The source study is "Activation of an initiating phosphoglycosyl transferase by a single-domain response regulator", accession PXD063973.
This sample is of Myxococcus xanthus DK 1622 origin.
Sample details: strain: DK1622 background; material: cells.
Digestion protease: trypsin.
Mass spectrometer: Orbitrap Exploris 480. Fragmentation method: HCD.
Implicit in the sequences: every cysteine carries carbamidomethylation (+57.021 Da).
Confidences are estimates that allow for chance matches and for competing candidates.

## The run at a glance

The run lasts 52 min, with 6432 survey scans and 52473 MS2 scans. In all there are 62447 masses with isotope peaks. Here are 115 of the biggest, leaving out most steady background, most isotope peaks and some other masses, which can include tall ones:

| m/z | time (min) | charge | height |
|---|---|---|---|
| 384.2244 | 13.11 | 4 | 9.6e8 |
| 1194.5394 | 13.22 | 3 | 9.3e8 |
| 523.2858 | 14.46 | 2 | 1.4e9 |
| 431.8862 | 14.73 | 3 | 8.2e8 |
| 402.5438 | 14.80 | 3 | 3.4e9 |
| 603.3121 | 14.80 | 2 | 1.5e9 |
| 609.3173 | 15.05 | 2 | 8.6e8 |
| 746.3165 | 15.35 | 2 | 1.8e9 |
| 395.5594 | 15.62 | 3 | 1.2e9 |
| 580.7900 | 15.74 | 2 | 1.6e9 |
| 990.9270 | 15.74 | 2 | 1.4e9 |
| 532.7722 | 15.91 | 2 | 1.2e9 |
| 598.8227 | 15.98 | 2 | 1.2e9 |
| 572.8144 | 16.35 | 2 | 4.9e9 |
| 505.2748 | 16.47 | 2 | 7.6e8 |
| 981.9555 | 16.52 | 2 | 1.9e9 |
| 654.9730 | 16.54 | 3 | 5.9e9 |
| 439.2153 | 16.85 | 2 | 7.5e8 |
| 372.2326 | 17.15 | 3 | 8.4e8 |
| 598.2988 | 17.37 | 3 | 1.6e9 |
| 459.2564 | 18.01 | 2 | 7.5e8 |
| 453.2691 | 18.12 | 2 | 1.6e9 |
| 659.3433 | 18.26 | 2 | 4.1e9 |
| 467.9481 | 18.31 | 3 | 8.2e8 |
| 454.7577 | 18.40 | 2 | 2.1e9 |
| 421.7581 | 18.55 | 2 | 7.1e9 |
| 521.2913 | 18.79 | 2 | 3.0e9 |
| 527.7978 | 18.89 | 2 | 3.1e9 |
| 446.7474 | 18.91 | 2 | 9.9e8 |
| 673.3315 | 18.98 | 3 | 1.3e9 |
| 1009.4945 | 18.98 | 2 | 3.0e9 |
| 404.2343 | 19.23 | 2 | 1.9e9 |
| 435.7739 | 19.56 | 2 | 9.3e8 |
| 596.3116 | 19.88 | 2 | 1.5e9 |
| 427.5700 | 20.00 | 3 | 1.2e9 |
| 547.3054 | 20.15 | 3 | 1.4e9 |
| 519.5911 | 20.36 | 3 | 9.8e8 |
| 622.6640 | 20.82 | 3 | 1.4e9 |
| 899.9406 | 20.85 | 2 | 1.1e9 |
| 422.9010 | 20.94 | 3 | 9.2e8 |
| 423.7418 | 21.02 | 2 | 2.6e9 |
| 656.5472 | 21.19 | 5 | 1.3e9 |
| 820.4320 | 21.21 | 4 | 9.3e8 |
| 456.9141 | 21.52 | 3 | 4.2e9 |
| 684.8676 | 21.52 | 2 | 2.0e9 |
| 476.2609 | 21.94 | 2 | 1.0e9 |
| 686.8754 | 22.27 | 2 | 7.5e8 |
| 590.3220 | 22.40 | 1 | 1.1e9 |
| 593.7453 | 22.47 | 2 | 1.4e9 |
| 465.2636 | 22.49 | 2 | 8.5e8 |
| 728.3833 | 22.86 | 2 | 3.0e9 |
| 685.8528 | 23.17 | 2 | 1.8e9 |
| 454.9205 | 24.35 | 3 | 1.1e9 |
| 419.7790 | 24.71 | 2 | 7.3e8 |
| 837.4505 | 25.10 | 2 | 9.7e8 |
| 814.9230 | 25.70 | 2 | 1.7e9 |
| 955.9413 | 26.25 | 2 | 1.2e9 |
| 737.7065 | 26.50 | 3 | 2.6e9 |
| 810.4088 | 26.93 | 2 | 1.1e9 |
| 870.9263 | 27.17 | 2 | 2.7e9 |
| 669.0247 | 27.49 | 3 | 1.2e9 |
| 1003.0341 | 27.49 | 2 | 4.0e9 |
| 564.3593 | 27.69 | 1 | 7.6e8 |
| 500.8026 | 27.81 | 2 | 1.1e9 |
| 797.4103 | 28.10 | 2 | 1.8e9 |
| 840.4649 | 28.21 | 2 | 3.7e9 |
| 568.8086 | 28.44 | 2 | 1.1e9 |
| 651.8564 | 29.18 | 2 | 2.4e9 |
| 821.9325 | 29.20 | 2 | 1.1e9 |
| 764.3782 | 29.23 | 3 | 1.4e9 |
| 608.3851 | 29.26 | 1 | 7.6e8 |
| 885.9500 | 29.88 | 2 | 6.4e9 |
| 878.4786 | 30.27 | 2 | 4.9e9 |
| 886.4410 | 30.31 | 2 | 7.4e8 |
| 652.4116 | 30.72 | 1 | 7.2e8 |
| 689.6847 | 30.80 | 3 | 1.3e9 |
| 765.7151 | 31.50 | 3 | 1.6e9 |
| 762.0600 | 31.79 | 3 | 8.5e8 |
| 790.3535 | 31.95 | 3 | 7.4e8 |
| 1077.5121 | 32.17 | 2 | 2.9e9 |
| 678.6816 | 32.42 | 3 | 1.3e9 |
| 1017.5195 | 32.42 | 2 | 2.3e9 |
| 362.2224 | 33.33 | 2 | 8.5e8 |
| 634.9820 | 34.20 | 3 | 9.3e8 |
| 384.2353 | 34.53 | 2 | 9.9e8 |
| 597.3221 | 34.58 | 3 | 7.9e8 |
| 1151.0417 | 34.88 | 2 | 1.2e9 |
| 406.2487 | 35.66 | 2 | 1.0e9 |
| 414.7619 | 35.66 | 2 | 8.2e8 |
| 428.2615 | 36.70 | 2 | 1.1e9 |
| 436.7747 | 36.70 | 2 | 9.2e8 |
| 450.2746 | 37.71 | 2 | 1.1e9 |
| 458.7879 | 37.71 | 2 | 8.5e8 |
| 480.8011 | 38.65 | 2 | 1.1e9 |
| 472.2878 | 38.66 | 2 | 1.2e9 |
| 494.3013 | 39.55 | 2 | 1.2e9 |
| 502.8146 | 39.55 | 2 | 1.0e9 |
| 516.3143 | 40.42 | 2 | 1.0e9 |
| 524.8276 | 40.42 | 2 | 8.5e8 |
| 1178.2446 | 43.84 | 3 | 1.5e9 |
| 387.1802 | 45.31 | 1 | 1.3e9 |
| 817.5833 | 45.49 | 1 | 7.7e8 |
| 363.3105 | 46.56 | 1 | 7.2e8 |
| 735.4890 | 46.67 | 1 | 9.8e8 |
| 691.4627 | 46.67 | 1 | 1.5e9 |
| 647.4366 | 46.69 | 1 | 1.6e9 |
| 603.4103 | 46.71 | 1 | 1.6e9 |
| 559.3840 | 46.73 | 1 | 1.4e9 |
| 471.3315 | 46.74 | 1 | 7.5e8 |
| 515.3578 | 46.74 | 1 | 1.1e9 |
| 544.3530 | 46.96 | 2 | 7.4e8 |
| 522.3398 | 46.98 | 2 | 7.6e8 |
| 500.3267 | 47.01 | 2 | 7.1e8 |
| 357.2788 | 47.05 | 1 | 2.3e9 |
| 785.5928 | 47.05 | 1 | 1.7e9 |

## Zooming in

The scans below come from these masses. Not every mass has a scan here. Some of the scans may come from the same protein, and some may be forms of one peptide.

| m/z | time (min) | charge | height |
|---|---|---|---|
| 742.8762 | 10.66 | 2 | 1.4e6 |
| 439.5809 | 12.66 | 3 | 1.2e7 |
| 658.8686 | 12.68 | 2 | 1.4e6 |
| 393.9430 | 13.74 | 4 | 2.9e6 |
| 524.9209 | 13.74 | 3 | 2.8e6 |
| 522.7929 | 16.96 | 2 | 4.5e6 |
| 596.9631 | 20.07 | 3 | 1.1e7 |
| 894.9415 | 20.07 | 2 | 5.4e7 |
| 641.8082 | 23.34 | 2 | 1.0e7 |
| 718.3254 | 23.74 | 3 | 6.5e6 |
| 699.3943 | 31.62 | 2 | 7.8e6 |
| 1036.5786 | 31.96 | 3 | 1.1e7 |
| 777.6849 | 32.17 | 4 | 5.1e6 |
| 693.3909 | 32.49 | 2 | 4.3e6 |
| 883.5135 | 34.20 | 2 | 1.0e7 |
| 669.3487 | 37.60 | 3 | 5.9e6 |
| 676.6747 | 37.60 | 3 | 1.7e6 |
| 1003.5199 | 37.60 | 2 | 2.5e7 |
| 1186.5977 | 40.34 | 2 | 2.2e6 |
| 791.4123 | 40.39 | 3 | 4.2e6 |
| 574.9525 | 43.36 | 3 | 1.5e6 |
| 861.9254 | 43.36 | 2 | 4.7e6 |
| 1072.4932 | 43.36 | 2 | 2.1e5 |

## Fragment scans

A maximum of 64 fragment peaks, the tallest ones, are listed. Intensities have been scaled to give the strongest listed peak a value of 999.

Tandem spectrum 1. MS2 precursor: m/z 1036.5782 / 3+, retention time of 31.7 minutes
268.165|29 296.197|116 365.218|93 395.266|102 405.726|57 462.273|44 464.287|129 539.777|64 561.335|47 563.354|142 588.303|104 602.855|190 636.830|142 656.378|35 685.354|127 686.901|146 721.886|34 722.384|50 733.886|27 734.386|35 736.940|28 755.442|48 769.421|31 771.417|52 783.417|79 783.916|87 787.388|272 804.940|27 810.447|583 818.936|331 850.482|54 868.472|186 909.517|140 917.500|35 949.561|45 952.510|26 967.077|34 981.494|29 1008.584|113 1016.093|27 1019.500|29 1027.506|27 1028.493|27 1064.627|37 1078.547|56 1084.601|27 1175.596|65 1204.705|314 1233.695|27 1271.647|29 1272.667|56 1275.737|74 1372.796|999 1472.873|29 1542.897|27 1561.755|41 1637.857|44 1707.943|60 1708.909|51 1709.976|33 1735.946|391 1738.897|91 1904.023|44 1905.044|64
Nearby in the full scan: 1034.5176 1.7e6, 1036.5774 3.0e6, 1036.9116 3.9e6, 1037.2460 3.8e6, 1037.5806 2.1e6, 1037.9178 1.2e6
Leading candidate: GQSMVQRPPPPPPPVAVPAPVVVPPEVAAAR
Probability correct: 99%
Not ruled out: -
Labelled peaks: 810.447 (y8+) | 405.726 (y8++) | 909.517 (y9+) | 1008.584 (y10+) | 1204.705 (y12+) | 602.855 (y12++) | 1275.737 (y13+) | 1372.796 (y14+) | 686.901 (y14++) | 1542.897 (y16+) | 787.388 (b7+) | 981.494 (b9+) | 1078.547 (b10+) | 539.777 (b10++) | 1175.596 (b11+) | 588.303 (b11++) | 636.830 (b12++) | 685.354 (b13++) | 733.886 (b14++) | 783.417 (b15++) | 818.936 (b16++) | 1735.946 (b17+) | 868.472 (b17++) | 1904.023 (b19+) | 952.510 (b19++) | 1707.943 (a17+) | 268.165 (int. PVA) | 296.197 (int. PVV) | 365.218 (int. PPVA) | 395.266 (int. PVVV) | 462.273 (int. PPPVA) | 464.287 (int. PPVAV) | 563.354 (int. PAPVVV) | 734.386 (b14++ iso1) | 783.916 (b15++ iso1)

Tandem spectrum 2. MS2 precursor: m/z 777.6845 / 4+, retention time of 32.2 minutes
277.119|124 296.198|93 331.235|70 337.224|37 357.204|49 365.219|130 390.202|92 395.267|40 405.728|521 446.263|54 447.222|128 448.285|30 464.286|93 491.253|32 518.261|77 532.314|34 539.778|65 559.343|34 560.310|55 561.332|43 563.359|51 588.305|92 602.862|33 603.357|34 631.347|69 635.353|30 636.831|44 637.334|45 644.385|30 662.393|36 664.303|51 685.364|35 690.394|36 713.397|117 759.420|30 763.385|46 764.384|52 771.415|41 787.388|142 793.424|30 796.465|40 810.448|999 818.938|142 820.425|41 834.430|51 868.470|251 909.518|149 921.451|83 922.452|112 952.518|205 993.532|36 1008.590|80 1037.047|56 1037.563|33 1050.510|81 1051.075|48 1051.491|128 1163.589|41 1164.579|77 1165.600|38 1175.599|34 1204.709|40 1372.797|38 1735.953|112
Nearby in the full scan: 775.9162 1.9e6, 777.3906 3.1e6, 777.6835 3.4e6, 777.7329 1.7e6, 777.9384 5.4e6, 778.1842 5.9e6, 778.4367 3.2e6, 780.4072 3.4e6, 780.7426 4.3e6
The same neutral mass as scan 1, in a different charge state and at about the same time. The peaks in common include that scan's b19++, y8+, y8++, y9+, y10+, y12+, y12++ and y14+.
Leading candidate: GQSMVQRPPPPPPPVAVPAPVVVPPEVAAAR
Probability correct: 90%
Not ruled out: -
Labelled peaks: 713.397 (y7+) | 357.204 (y7++) | 810.448 (y8+) | 405.728 (y8++) | 909.518 (y9+) | 1008.590 (y10+) | 1204.709 (y12+) | 602.862 (y12++) | 1372.797 (y14+) | 787.388 (b7+) | 491.253 (b9++) | 539.778 (b10++) | 1175.599 (b11+) | 588.305 (b11++) | 636.831 (b12++) | 685.364 (b13++) | 818.938 (b16++) | 1735.953 (b17+) | 868.470 (b17++) | 952.518 (b19++) | 793.424 (y8-NH3+) | 446.263 (y9-H2O++) | 296.198 (int. PVV) | 365.219 (int. PPVA) | 395.267 (int. PVVV) | 464.286 (int. PPVAV) | 563.359 (int. PAPVVV) | 637.334 (b12++ iso1)

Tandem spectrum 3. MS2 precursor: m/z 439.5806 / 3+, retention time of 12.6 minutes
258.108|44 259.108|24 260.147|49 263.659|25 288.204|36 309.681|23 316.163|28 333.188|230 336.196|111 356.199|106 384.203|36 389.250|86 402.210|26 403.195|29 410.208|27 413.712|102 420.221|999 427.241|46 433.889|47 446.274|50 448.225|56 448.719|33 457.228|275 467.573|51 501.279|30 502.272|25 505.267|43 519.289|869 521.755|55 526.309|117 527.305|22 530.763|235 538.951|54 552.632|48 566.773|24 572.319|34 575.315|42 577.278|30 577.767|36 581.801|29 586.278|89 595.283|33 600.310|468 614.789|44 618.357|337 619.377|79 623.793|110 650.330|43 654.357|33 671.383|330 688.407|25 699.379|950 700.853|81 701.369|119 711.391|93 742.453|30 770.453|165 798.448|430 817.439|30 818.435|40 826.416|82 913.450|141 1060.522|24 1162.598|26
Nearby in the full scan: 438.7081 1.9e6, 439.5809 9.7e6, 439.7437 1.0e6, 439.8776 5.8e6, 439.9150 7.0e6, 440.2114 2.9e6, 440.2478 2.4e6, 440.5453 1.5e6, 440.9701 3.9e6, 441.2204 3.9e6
Leading candidate: LRGESGVVVSTGR
Probability correct: 90%
Not ruled out: -
Labelled peaks: 333.188 (y3+) | 420.221 (y4+) | 519.289 (y5+) | 260.147 (y5++) | 618.357 (y6+) | 309.681 (y6++) | 600.310 (b6+) | 699.379 (b7+) | 798.448 (b8+) | 316.163 (y3-NH3+) | 402.210 (y4-H2O+) | 403.195 (y4-NH3+) | 501.279 (y5-H2O+) | 572.319 (a6+) | 671.383 (a7+) | 770.453 (a8+)
Likely also present: AGEFSDGQHTLR (3+), giving 258.108 (b3+) | 288.204 (y2+) | 389.250 (y3+) | 526.309 (y4+) | 711.391 (y6+) | 826.416 (y7+) | 913.450 (y8+) | 1060.522 (y9+)

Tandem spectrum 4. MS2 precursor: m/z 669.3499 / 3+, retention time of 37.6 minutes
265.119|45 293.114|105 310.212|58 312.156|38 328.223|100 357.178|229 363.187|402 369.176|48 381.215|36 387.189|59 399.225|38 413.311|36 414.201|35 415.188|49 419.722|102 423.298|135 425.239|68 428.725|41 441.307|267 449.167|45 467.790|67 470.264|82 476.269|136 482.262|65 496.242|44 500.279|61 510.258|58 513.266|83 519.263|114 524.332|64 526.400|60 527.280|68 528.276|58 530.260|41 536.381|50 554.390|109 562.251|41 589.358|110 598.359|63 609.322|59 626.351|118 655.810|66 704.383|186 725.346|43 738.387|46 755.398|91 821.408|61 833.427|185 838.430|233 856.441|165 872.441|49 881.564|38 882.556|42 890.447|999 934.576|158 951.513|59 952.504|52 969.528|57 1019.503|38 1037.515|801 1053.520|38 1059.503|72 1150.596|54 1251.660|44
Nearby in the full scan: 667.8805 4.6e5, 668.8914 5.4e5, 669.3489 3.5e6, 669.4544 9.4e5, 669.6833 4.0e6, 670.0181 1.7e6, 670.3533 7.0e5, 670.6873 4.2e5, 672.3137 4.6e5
Leading candidate: INEIGVETLFGEDLISEK
Probability correct: 99%
Not ruled out: -
Labelled peaks: 363.187 (y3+) | 476.269 (y4+) | 589.358 (y5+) | 704.383 (y6+) | 833.427 (y7+) | 890.447 (y8+) | 1037.515 (y9+) | 519.263 (y9++) | 1150.596 (y10+) | 1251.660 (y11+) | 357.178 (b3+) | 470.264 (b4+) | 527.280 (b5+) | 626.351 (b6+) | 755.398 (b7+) | 856.441 (b8+) | 969.528 (b9+) | 872.441 (y8-H2O+) | 1019.503 (y9-H2O+) | 510.258 (b5-NH3+) | 609.322 (b6-NH3+) | 838.430 (b8-H2O+) | 951.513 (b9-H2O+) | 952.504 (b9-NH3+) | 598.359 (a6+) | 387.189 (int. GVET) | 399.225 (int. EIGV) | 414.201 (int. NEIG) | 449.167 (int. FGED)

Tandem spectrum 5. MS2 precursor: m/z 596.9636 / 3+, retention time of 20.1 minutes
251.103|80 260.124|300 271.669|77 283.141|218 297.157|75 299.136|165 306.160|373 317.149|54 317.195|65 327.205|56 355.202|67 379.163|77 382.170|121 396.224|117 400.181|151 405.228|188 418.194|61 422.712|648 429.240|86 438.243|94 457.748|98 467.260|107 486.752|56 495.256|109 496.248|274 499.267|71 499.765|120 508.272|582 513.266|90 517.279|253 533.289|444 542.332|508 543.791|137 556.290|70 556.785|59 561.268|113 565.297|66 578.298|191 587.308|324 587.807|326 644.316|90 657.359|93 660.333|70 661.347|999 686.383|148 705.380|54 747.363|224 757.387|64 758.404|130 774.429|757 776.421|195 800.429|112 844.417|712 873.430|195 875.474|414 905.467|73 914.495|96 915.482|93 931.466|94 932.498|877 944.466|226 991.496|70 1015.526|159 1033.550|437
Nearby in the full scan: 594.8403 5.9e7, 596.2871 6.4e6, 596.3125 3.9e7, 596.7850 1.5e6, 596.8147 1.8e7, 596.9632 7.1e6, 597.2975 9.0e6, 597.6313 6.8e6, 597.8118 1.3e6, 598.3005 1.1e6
Leading candidate: SYQPGQLAADTDPAQVK
Probability correct: 90%
Not ruled out: -
Labelled peaks: 542.332 (y5+) | 271.669 (y5++) | 657.359 (y6+) | 758.404 (y7+) | 873.430 (y8+) | 944.466 (y9+) | 1015.526 (y10+) | 251.103 (b2+) | 379.163 (b3+) | 556.290 (y11-NH3++)
Likely also present: SATGTLQQVMR (2+), giving 260.124 (b3+) | 306.160 (y2+) | 317.149 (b4+) | 405.228 (y3+) | 418.194 (b5+) | 533.289 (y4+) | 661.347 (y5+) | 774.429 (y6+) | 875.474 (y7+) | 932.498 (y8+) | 1033.550 (y9+)

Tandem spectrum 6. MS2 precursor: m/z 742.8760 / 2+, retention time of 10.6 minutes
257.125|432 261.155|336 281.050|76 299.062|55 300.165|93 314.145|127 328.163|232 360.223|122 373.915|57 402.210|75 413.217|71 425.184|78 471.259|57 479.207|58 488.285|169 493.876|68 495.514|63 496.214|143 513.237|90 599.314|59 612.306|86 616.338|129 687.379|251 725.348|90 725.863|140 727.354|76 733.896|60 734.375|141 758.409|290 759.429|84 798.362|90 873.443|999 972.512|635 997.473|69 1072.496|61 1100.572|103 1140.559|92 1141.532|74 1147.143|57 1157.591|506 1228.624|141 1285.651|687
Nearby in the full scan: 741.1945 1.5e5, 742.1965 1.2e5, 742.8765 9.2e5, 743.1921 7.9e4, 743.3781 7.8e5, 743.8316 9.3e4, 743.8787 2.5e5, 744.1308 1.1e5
Leading candidate: no reliable match

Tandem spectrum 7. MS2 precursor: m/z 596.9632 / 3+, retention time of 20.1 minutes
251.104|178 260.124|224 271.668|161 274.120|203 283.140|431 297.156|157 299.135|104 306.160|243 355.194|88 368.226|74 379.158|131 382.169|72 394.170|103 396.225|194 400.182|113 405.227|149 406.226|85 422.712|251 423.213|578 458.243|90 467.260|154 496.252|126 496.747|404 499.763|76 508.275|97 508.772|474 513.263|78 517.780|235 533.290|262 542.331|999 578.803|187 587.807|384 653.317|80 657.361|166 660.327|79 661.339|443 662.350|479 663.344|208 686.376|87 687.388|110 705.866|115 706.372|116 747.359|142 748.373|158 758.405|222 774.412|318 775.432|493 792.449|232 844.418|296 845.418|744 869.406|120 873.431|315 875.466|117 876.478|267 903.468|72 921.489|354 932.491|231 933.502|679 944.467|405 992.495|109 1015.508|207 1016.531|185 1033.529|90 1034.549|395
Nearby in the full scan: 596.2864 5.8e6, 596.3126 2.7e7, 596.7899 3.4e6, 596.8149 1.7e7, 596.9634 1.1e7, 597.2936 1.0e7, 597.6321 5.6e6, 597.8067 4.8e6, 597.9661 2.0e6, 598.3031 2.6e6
Same precursor as scan 5 and at about the same time. The peaks in common include scan 5's b3+, y5+, y5++, y6+, y7+, y8+, y9+ and y10+.
Leading candidate: SYQPGQLAADTDPAQVK
Probability correct: 99%
Not ruled out: -
Labelled peaks: 542.331 (y5+) | 271.668 (y5++) | 657.361 (y6+) | 758.405 (y7+) | 873.431 (y8+) | 944.467 (y9+) | 1015.508 (y10+) | 705.866 (y14++) | 251.104 (b2+) | 379.158 (b3+) | 845.418 (b8+) | 283.140 (int. QPG) | 297.156 (int. PAQ) | 396.225 (int. PGQL) | 467.260 (int. PGQLA) | 706.372 (y14++ iso1)

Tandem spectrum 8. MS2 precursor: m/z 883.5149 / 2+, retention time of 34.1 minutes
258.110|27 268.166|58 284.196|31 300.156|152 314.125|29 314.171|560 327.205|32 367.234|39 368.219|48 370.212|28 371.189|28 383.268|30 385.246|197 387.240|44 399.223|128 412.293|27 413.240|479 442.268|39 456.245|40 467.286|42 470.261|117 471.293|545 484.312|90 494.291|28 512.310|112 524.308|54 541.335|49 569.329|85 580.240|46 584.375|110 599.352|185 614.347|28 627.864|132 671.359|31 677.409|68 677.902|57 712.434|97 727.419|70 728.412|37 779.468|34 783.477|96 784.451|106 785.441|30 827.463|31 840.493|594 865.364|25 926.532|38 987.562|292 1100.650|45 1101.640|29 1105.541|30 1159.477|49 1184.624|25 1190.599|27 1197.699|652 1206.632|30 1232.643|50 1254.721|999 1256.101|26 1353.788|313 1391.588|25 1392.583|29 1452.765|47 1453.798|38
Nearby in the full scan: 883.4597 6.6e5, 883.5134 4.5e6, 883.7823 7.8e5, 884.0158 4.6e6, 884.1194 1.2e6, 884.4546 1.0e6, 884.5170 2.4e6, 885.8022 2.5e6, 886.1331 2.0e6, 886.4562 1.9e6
Leading candidate: unidentified

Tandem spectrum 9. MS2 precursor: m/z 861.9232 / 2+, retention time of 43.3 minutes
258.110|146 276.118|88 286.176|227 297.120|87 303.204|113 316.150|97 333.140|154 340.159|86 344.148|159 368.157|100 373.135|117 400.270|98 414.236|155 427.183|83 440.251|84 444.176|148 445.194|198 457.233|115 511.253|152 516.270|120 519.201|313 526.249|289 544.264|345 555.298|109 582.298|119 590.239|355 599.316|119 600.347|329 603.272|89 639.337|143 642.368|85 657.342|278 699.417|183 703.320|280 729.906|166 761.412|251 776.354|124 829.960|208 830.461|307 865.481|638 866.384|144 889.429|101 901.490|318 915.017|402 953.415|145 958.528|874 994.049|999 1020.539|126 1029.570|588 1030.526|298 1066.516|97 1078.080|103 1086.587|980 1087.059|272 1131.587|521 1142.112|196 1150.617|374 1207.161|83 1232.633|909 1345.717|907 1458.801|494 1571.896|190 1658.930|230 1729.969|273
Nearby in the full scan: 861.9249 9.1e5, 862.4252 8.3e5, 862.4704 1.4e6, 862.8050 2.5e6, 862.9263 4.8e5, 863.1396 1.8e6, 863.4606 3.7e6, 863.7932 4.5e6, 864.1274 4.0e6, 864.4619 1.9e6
Leading candidate: SLDEVILSYLAGEGEQ
Probability correct: 99%
Not ruled out: -
Labelled peaks: 276.118 (y2+) | 333.140 (y3+) | 519.201 (y5+) | 590.239 (y6+) | 703.320 (y7+) | 866.384 (y8+) | 953.415 (y9+) | 1066.516 (y10+) | 316.150 (b3+) | 445.194 (b4+) | 544.264 (b5+) | 657.342 (b6+) | 1020.539 (b9+) | 258.110 (y2-H2O+) | 444.176 (y4-H2O+) | 427.183 (b4-H2O+) | 526.249 (b5-H2O+) | 639.337 (b6-H2O+) | 373.135 (int. GEGE)
Likely also present: TALQNAASVASLLLTTEAMVAERPK (3+), giving 286.176 (b3+) | 414.236 (b4+) | 599.316 (b6+) | 600.347 (y5+) | 699.417 (y6+) | 901.490 (y8+) | 1030.526 (y9+) | 1232.633 (y11+) | 1345.717 (y12+) | 1458.801 (y13+)

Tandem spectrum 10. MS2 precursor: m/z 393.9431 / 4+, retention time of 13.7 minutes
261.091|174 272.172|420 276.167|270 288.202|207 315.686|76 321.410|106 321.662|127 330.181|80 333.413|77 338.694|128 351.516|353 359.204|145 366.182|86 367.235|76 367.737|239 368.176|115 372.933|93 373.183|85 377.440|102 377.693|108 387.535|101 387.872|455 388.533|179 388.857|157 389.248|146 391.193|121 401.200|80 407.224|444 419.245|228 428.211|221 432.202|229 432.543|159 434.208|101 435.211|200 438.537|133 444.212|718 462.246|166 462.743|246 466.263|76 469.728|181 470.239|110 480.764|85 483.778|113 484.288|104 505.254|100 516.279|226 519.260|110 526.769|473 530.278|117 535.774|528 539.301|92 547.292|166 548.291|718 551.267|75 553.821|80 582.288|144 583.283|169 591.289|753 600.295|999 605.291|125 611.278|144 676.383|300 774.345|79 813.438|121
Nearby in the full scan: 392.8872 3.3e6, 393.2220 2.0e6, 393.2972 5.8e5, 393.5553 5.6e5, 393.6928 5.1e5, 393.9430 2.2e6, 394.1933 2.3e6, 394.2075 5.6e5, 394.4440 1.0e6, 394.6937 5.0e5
Leading candidate: ELMEEQHKEMLR
Probability correct: 99%
Not ruled out: -
Labelled peaks: 288.202 (y2+) | 419.245 (y3+) | 548.291 (y4+) | 676.383 (y5+) | 338.694 (y5++) | 813.438 (y6+) | 407.224 (y6++) | 535.774 (y8++) | 600.295 (y9++) | 444.212 (y10+++) | 333.413 (y10++++) | 530.278 (y4-H2O+) | 330.181 (y5-NH3++) | 462.246 (y7-H2O++) | 462.743 (y7-NH3++) | 526.769 (y8-H2O++) | 591.289 (y9-H2O++) | 261.091 (int. ME)

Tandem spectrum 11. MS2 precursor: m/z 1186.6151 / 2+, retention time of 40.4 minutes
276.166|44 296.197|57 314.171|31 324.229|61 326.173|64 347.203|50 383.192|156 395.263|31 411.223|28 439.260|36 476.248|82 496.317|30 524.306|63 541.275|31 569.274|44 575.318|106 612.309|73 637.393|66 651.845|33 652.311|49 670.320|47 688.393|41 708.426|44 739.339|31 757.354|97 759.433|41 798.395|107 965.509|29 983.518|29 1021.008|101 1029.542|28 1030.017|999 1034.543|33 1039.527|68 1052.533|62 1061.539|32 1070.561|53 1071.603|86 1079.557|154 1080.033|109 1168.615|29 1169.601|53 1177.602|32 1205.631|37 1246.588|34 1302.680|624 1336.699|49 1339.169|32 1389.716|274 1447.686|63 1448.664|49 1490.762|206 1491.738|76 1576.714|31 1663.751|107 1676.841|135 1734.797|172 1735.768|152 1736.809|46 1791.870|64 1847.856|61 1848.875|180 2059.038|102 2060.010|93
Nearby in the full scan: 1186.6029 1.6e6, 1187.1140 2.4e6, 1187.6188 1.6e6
Leading candidate: LTVPLGDWTSPGGGFQAIVEATR
Probability correct: 99%
Not ruled out: -
Labelled peaks: 276.166 (y2+) | 347.203 (y3+) | 476.248 (y4+) | 575.318 (y5+) | 688.393 (y6+) | 759.433 (y7+) | 1205.631 (y12+) | 1302.680 (y13+) | 651.845 (y13++) | 1389.716 (y14+) | 1490.762 (y15+) | 1676.841 (y16+) | 1791.870 (y17+) | 1848.875 (y18+) | 2059.038 (y20+) | 1030.017 (y20++) | 1079.557 (y21++) | 983.518 (b9+) | 1070.561 (b10+) | 1021.008 (y20-H2O++) | 296.197 (b3-H2O+) | 965.509 (b9-H2O+) | 1052.533 (b10-H2O+) | 1177.602 (precursor-H2O++) | 383.192 (int. PLGD) | 569.274 (int. PLGDW) | 670.320 (int. PLGDWT)
Likely also present: VVDPIIASENSGEYVWGNFFK (2+), giving 314.171 (b3+) | 411.223 (b4+) | 524.306 (b5+) | 637.393 (b6+) | 708.426 (b7+) | 798.395 (y6+) | 1246.588 (y10+) | 1576.714 (y13+) | 1663.751 (y14+) | 1847.856 (y16+)

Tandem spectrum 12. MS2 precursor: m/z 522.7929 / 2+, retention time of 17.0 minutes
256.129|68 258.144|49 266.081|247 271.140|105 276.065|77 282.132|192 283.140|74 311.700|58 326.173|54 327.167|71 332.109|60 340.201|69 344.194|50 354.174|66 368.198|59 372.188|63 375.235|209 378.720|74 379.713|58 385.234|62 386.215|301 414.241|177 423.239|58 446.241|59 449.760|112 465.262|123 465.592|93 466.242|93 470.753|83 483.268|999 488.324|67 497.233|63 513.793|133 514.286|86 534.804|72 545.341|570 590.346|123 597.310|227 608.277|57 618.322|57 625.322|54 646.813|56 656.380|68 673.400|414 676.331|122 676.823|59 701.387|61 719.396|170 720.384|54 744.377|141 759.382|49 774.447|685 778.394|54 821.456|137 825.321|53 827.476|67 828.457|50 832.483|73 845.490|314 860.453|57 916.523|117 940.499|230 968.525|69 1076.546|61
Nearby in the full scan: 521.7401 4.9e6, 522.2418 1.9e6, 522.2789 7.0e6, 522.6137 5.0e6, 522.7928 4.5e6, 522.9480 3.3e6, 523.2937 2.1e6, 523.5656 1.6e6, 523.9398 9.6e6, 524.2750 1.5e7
Leading candidate: GAAATQGISLR
Probability correct: 99%
Not ruled out: -
Labelled peaks: 375.235 (y3+) | 488.324 (y4+) | 545.341 (y5+) | 673.400 (y6+) | 774.447 (y7+) | 845.490 (y8+) | 916.523 (y9+) | 271.140 (b4+) | 372.188 (b5+) | 378.720 (y7-H2O++) | 827.476 (y8-H2O+) | 828.457 (y8-NH3+) | 414.241 (y8-H2O++) | 449.760 (y9-H2O++) | 354.174 (b5-H2O+) | 344.194 (a5+) | 513.793 (precursor-H2O++) | 514.286 (precursor-NH3++) | 258.144 (int. GIS)
Likely also present: GGGPVEKPVFNPPNR (3+), giving 386.215 (y3+) | 483.268 (y4+) | 497.233 (b6+) | 597.310 (y5+) | 744.377 (y6+) | 821.456 (b9+) | 940.499 (y8+) | 968.525 (b10+)

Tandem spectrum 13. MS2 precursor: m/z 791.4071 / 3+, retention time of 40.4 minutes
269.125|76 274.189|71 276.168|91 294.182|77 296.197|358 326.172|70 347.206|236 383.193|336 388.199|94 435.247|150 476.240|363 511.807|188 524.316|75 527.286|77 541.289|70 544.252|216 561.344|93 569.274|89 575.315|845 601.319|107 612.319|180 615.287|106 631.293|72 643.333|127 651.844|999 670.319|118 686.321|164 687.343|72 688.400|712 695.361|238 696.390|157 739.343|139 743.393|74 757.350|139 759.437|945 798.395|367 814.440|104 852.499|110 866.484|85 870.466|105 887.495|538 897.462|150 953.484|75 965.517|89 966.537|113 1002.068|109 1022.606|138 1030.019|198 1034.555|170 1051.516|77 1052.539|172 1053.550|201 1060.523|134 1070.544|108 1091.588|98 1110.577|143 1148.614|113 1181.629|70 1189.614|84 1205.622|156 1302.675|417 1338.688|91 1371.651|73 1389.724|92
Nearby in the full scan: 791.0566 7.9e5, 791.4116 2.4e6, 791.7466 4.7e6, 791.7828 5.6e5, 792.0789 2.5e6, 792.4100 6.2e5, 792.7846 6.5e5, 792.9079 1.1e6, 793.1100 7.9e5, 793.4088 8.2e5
The same neutral mass as scan 11, in a different charge state and at about the same time. The peaks in common include that scan's y5+, y6+, y7+, y12+, y13+, y13++, y14+ and y20++.
Leading candidate: LTVPLGDWTSPGGGFQAIVEATR
Probability correct: 90%
Not ruled out: -
Labelled peaks: 276.168 (y2+) | 347.206 (y3+) | 476.240 (y4+) | 575.315 (y5+) | 688.400 (y6+) | 759.437 (y7+) | 887.495 (y8+) | 1034.555 (y9+) | 1091.588 (y10+) | 1148.614 (y11+) | 1205.622 (y12+) | 1302.675 (y13+) | 651.844 (y13++) | 1389.724 (y14+) | 695.361 (y14++) | 1030.019 (y20++) | 696.390 (b7+) | 1070.544 (b10+) | 1338.688 (b14+) | 870.466 (y8-NH3+) | 435.247 (y8-H2O++) | 643.333 (y13-NH3++) | 296.197 (b3-H2O+) | 965.517 (b9-H2O+) | 1052.539 (b10-H2O+) | 269.125 (int. PGGG) | 383.193 (int. PLGD) | 544.252 (int. PGGGFQ) | 569.274 (int. PLGDW) | 670.319 (int. PLGDWT) | 1053.550 (b10-H2O+ iso1)
Likely also present: VVDPIIASENSGEYVWGNFFK (3+), giving 294.182 (y2+) | 612.319 (y5+) | 798.395 (y6+) | 897.462 (y7+) | 1060.523 (y8+)

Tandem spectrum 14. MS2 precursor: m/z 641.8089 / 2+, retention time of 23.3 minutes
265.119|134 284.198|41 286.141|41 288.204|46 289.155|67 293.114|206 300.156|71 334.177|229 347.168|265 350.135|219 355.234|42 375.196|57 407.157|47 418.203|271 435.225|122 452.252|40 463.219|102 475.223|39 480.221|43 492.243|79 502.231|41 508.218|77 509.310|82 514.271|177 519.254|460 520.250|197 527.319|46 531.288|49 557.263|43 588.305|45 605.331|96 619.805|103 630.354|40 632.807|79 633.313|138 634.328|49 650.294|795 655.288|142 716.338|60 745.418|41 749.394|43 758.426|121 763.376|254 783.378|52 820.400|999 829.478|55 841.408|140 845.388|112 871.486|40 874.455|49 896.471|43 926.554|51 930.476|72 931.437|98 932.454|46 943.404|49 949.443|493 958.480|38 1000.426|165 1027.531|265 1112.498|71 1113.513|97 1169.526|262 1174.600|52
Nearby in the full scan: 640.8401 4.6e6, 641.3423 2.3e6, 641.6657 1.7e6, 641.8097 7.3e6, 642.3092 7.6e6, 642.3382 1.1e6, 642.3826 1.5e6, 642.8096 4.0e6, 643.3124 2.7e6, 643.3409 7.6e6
Leading candidate: LGYEGLMTAN(deam)GR
Probability correct: 90%
Not ruled out: -
Labelled peaks: 347.168 (y3+) | 418.203 (y4+) | 519.254 (y5+) | 650.294 (y6+) | 763.376 (y7+) | 820.400 (y8+) | 949.443 (y9+) | 475.223 (y9++) | 1112.498 (y10+) | 1169.526 (y11+) | 334.177 (b3+) | 463.219 (b4+) | 931.437 (y9-H2O+) | 502.231 (b5-H2O+) | 435.225 (a4+) | 632.807 (precursor-H2O++) | 265.119 (int. YE-CO) | 293.114 (int. YE) | 300.156 (int. EGL) | 350.135 (int. GYE) | 407.157 (int. GYEG)

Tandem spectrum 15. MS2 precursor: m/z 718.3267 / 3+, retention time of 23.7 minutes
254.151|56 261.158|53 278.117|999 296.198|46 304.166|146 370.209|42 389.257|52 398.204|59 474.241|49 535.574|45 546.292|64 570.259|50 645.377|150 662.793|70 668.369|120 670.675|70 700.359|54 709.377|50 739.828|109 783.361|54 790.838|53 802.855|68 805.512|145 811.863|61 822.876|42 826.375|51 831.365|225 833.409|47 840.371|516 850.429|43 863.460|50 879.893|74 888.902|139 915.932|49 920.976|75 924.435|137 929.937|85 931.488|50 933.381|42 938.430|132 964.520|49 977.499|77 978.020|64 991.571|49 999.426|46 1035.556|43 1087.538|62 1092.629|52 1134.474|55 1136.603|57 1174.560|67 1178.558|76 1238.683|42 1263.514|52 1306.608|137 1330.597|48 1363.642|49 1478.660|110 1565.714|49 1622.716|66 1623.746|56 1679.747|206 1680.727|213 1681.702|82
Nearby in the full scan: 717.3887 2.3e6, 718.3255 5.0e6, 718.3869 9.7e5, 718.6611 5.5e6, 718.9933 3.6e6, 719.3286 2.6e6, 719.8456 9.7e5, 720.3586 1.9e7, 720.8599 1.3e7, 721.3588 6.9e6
Leading candidate: none found

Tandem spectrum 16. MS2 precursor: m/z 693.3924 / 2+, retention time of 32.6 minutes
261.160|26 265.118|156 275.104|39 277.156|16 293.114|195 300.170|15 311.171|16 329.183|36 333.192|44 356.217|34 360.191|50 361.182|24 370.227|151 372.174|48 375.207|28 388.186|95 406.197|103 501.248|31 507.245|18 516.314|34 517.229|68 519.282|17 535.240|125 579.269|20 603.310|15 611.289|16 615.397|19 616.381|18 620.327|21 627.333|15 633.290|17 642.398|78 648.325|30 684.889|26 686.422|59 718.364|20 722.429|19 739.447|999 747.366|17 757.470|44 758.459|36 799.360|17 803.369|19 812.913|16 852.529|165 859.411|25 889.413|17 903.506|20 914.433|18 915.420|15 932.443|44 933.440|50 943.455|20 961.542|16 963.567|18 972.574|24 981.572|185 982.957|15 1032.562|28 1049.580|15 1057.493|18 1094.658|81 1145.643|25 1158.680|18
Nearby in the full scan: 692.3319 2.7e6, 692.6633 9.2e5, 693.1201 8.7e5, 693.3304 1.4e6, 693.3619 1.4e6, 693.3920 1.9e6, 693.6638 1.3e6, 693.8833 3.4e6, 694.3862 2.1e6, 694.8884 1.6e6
Leading candidate: no reliable match

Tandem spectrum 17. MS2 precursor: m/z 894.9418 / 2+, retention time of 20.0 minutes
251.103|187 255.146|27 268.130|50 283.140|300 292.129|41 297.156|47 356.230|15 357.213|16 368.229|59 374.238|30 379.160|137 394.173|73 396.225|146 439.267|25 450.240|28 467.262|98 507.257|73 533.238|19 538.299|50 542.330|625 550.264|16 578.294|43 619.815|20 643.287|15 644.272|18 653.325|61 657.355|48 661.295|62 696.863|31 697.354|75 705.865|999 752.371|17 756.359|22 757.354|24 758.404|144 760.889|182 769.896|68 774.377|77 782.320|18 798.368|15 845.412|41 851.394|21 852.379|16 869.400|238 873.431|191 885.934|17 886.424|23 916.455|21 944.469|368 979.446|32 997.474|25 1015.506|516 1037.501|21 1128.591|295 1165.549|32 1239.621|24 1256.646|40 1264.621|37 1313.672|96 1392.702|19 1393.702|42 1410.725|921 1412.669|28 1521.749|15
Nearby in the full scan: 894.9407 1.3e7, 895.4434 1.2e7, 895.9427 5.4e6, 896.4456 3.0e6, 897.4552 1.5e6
Same neutral mass as scan 5, at another charge and at about the same time. Recurring here: scan 5's b2+, b3+, y5+, y6+, y7+, y8+, y9+ and y10+.
Leading candidate: SYQPGQLAADTDPAQVK
Probability correct: 99%
Not ruled out: -
Labelled peaks: 374.238 (y3+) | 542.330 (y5+) | 657.355 (y6+) | 758.404 (y7+) | 873.431 (y8+) | 944.469 (y9+) | 1015.506 (y10+) | 1128.591 (y11+) | 1256.646 (y12+) | 1313.672 (y13+) | 1410.725 (y14+) | 705.865 (y14++) | 769.896 (y15++) | 251.103 (b2+) | 379.160 (b3+) | 533.238 (b5+) | 661.295 (b6+) | 774.377 (b7+) | 845.412 (b8+) | 916.455 (b9+) | 356.230 (y3-H2O+) | 357.213 (y3-NH3+) | 1239.621 (y12-NH3+) | 1392.702 (y14-H2O+) | 1393.702 (y14-NH3+) | 696.863 (y14-H2O++) | 697.354 (y14-NH3++) | 1521.749 (y15-NH3+) | 760.889 (y15-H2O++) | 643.287 (b6-H2O+) | 644.272 (b6-NH3+) | 757.354 (b7-NH3+) | 885.934 (precursor-H2O++) | 886.424 (precursor-NH3++) | 283.140 (int. QPG) | 292.129 (int. YQ) | 297.156 (int. PAQ) | 396.225 (int. PGQL) | 467.262 (int. PGQLA) | 538.299 (int. PGQLAA)

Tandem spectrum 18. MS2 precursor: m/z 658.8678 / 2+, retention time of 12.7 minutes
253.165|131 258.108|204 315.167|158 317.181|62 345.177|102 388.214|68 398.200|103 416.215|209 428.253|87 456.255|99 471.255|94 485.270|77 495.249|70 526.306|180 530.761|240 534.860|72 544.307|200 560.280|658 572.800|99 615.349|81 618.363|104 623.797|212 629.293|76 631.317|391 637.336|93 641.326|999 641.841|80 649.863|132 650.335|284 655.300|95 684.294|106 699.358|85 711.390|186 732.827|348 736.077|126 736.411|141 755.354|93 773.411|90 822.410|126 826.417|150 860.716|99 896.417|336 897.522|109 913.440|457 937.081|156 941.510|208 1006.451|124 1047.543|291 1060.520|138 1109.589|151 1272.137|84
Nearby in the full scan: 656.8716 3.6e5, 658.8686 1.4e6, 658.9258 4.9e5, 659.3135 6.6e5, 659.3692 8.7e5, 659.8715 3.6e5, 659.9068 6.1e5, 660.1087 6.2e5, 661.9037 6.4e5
Leading candidate: LRGESGVVVSTGR
Probability correct: 90%
Not ruled out: -
Labelled peaks: 618.363 (y6+) | 1047.543 (y11+) | 456.255 (b4+) | 897.522 (b9+) | 253.165 (b2-NH3+) | 649.863 (precursor-H2O++)

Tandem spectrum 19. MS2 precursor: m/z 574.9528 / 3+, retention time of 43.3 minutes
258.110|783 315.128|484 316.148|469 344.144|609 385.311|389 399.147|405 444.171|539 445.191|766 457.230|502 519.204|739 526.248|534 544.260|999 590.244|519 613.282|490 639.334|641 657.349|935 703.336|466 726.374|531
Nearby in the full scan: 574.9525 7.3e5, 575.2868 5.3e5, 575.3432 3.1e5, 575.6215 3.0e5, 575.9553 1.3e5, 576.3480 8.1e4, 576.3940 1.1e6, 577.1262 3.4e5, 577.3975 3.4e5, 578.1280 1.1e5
Same neutral mass as scan 9, at another charge and at about the same time. Shared peaks include scan 9's b3+, b4+, b5+, b6+, y5+, y6+ and y7+.
Leading candidate: SLDEVILSYLAGEGEQ
Probability correct: 90%
Not ruled out: -
Labelled peaks: 519.204 (y5+) | 590.244 (y6+) | 703.336 (y7+) | 316.148 (b3+) | 445.191 (b4+) | 544.260 (b5+) | 657.349 (b6+) | 258.110 (y2-H2O+) | 315.128 (y3-H2O+) | 444.171 (y4-H2O+) | 526.248 (b5-H2O+) | 639.334 (b6-H2O+) | 344.144 (int. DEV) | 457.230 (int. LDEV)

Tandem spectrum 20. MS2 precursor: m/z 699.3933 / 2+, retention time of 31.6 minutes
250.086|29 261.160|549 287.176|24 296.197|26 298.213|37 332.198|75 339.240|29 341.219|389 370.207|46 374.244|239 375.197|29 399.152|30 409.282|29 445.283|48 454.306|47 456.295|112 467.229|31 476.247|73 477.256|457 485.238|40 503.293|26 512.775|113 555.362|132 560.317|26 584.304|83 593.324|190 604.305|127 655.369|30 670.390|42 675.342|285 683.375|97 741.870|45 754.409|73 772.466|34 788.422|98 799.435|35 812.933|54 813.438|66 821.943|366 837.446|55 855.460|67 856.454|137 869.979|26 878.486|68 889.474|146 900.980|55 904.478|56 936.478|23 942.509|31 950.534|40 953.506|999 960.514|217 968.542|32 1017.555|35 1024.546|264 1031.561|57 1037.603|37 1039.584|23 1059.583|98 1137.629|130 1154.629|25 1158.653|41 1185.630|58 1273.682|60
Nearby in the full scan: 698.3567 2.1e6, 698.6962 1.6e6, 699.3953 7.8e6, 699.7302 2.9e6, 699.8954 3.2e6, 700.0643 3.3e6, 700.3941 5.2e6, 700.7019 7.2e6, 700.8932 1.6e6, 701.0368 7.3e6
Leading candidate: FLIAPGEDVPALR
Probability correct: 99%
Not ruled out: -
Labelled peaks: 456.295 (y4+) | 555.362 (y5+) | 670.390 (y6+) | 799.435 (y7+) | 856.454 (y8+) | 953.506 (y9+) | 477.256 (y9++) | 1024.546 (y10+) | 512.775 (y10++) | 1137.629 (y11+) | 261.160 (b2+) | 374.244 (b3+) | 445.283 (b4+) | 936.478 (y9-NH3+) | 560.317 (y11-H2O++) | 298.213 (int. LIA) | 399.152 (int. PGED)

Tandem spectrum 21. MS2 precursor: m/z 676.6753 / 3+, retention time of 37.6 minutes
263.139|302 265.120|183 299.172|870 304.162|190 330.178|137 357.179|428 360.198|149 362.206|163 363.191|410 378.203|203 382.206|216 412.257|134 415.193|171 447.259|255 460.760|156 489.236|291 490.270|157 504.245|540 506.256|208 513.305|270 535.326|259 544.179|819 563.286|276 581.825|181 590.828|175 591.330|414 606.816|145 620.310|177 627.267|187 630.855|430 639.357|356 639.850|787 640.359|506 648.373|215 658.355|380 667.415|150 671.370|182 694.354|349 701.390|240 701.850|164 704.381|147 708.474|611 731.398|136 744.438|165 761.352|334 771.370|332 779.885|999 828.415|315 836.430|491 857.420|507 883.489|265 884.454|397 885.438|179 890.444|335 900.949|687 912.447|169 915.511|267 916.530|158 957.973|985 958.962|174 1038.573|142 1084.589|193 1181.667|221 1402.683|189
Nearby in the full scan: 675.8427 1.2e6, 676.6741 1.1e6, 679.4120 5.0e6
Leading candidate: INEIGVETLFGEDLISEK with a sodium ion in place of a proton (+21.982 Da); the site is not settled
Probability correct: 40%
Not ruled out: another sequence or form 60%
Labelled peaks: 363.191 (y3+) | 704.381 (y6+) | 912.447 (y8+) | 1402.683 (y12+) | 701.850 (y12++) | 779.885 (y14++) | 836.430 (y15++) | 900.949 (y16++) | 957.973 (y17++) | 357.179 (b3+) | 771.370 (y14-NH3++) | 362.206 (int. TLF)

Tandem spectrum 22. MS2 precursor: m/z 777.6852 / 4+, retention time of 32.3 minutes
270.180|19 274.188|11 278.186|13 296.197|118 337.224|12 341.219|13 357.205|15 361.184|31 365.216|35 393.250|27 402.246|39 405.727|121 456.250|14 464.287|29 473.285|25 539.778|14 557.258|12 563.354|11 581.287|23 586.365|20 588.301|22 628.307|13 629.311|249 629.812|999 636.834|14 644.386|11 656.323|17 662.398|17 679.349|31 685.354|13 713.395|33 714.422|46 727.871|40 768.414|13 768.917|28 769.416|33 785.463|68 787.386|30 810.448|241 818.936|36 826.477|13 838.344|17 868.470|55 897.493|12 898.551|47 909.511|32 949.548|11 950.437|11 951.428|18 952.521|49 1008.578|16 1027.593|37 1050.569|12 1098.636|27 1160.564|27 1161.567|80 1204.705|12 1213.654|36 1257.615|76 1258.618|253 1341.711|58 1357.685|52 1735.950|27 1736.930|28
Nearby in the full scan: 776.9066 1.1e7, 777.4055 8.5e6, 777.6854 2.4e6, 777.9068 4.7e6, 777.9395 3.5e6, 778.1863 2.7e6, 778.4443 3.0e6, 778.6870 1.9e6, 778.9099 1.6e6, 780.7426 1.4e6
Same neutral mass as scan 1, at another charge. Shared peaks include scan 1's b17+, b17++, b19++, y8+, y8++, y9+, y10+ and y12+.
Leading candidate: GQSMVQRPPPPPPPVAVPAPVVVPPEVAAAR
Probability correct: 90%
Not ruled out: -
Labelled peaks: 713.395 (y7+) | 357.205 (y7++) | 810.448 (y8+) | 405.727 (y8++) | 909.511 (y9+) | 1008.578 (y10+) | 1204.705 (y12+) | 826.477 (y25+++) | 787.386 (b7+) | 539.778 (b10++) | 588.301 (b11++) | 636.834 (b12++) | 685.354 (b13++) | 818.936 (b16++) | 1735.950 (b17+) | 868.470 (b17++) | 952.521 (b19++) | 1050.569 (b21++) | 628.307 (b12-NH3++) | 270.180 (int. VAV) | 296.197 (int. PVV) | 365.216 (int. PPVA) | 393.250 (int. VVPP) | 464.287 (int. PPVAV) | 563.354 (int. PAPVVV)

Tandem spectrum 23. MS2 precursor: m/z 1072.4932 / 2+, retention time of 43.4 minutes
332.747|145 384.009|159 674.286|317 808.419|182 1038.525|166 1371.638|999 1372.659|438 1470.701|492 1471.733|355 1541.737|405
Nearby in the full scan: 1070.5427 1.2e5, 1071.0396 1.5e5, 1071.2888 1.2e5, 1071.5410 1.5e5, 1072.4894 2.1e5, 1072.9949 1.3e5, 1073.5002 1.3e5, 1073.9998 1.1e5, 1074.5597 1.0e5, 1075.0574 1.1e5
Leading candidate: ENMDLAVSMDMVAAYLGASR
Probability correct: 90%
Not ruled out: -
Labelled peaks: 808.419 (y8+) | 1038.525 (y10+) | 1371.638 (y13+) | 1470.701 (y14+) | 1541.737 (y15+) | 674.286 (b6+)

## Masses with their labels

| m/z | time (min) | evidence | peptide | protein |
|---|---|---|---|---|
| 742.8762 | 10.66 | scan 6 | unknown | - |
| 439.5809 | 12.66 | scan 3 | LRGESGVVVSTGR | encA |
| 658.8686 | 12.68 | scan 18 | LRGESGVVVSTGR | encA |
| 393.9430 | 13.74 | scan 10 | ELMEEQHKEMLR | Uncharacterized protein (Q1D0D7) |
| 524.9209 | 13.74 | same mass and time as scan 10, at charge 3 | ELMEEQHKEMLR | Uncharacterized protein (Q1D0D7) |
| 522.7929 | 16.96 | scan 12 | GAAATQGISLR | GNAT family N-acetyltransferase (Q1DFH7) |
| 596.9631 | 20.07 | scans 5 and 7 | SYQPGQLAADTDPAQVK | Uncharacterized protein (Q1D0D7) |
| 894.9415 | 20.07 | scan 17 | SYQPGQLAADTDPAQVK | Uncharacterized protein (Q1D0D7) |
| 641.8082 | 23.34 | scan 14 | LGYEGLMTAN(deam)GR | encA |
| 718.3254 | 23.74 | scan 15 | unknown | - |
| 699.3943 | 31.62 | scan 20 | FLIAPGEDVPALR | GNAT family N-acetyltransferase (Q1DFH7) |
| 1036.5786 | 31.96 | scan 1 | GQSMVQRPPPPPPPVAVPAPVVVPPEVAAAR | Uncharacterized protein (Q1D0D7) |
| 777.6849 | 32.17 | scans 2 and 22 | GQSMVQRPPPPPPPVAVPAPVVVPPEVAAAR | Uncharacterized protein (Q1D0D7) |
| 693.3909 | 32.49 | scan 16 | unknown | - |
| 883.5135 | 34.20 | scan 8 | unknown | - |
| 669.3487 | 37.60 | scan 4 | INEIGVETLFGEDLISEK | Uncharacterized protein (Q1D0D7) |
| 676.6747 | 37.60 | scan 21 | INEIGVETLFGEDLISEK + a sodium ion in place of a proton (+21.982 Da) (site open) (only a guess) | Uncharacterized protein (Q1D0D7), if the peptide is right |
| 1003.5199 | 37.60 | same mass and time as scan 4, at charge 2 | INEIGVETLFGEDLISEK | Uncharacterized protein (Q1D0D7) |
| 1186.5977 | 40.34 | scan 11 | LTVPLGDWTSPGGGFQAIVEATR | encA |
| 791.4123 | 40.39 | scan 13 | LTVPLGDWTSPGGGFQAIVEATR | encA |
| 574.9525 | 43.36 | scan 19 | SLDEVILSYLAGEGEQ | Uncharacterized protein (Q1D0D7) |
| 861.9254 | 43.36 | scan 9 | SLDEVILSYLAGEGEQ | Uncharacterized protein (Q1D0D7) |
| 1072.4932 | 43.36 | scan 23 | ENMDLAVSMDMVAAYLGASR | encA |

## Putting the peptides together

- Scans 1, 2, 4, 5, 7, 9, 10, 17, 19 and 22: 5 peptides of Uncharacterized protein (MXAN_5749, Q1D0D7). These scans cover residues 140-151, 167-183, 187-217 and 225-258 of its 258 residues. Scan 21 may belong here too.
- Scans 3, 11, 13, 14, 18 and 23: 4 peptides of Type 1 encapsulin shell protein EncA (encA, Q1D6H4). These scans cover residues 136-170 and 222-254 of its 287 residues.
- Scans 12 and 20: 2 peptides of GNAT family N-acetyltransferase (MXAN_0316, Q1DFH7). These scans cover residues 119-131 and 206-216 of its 399 residues.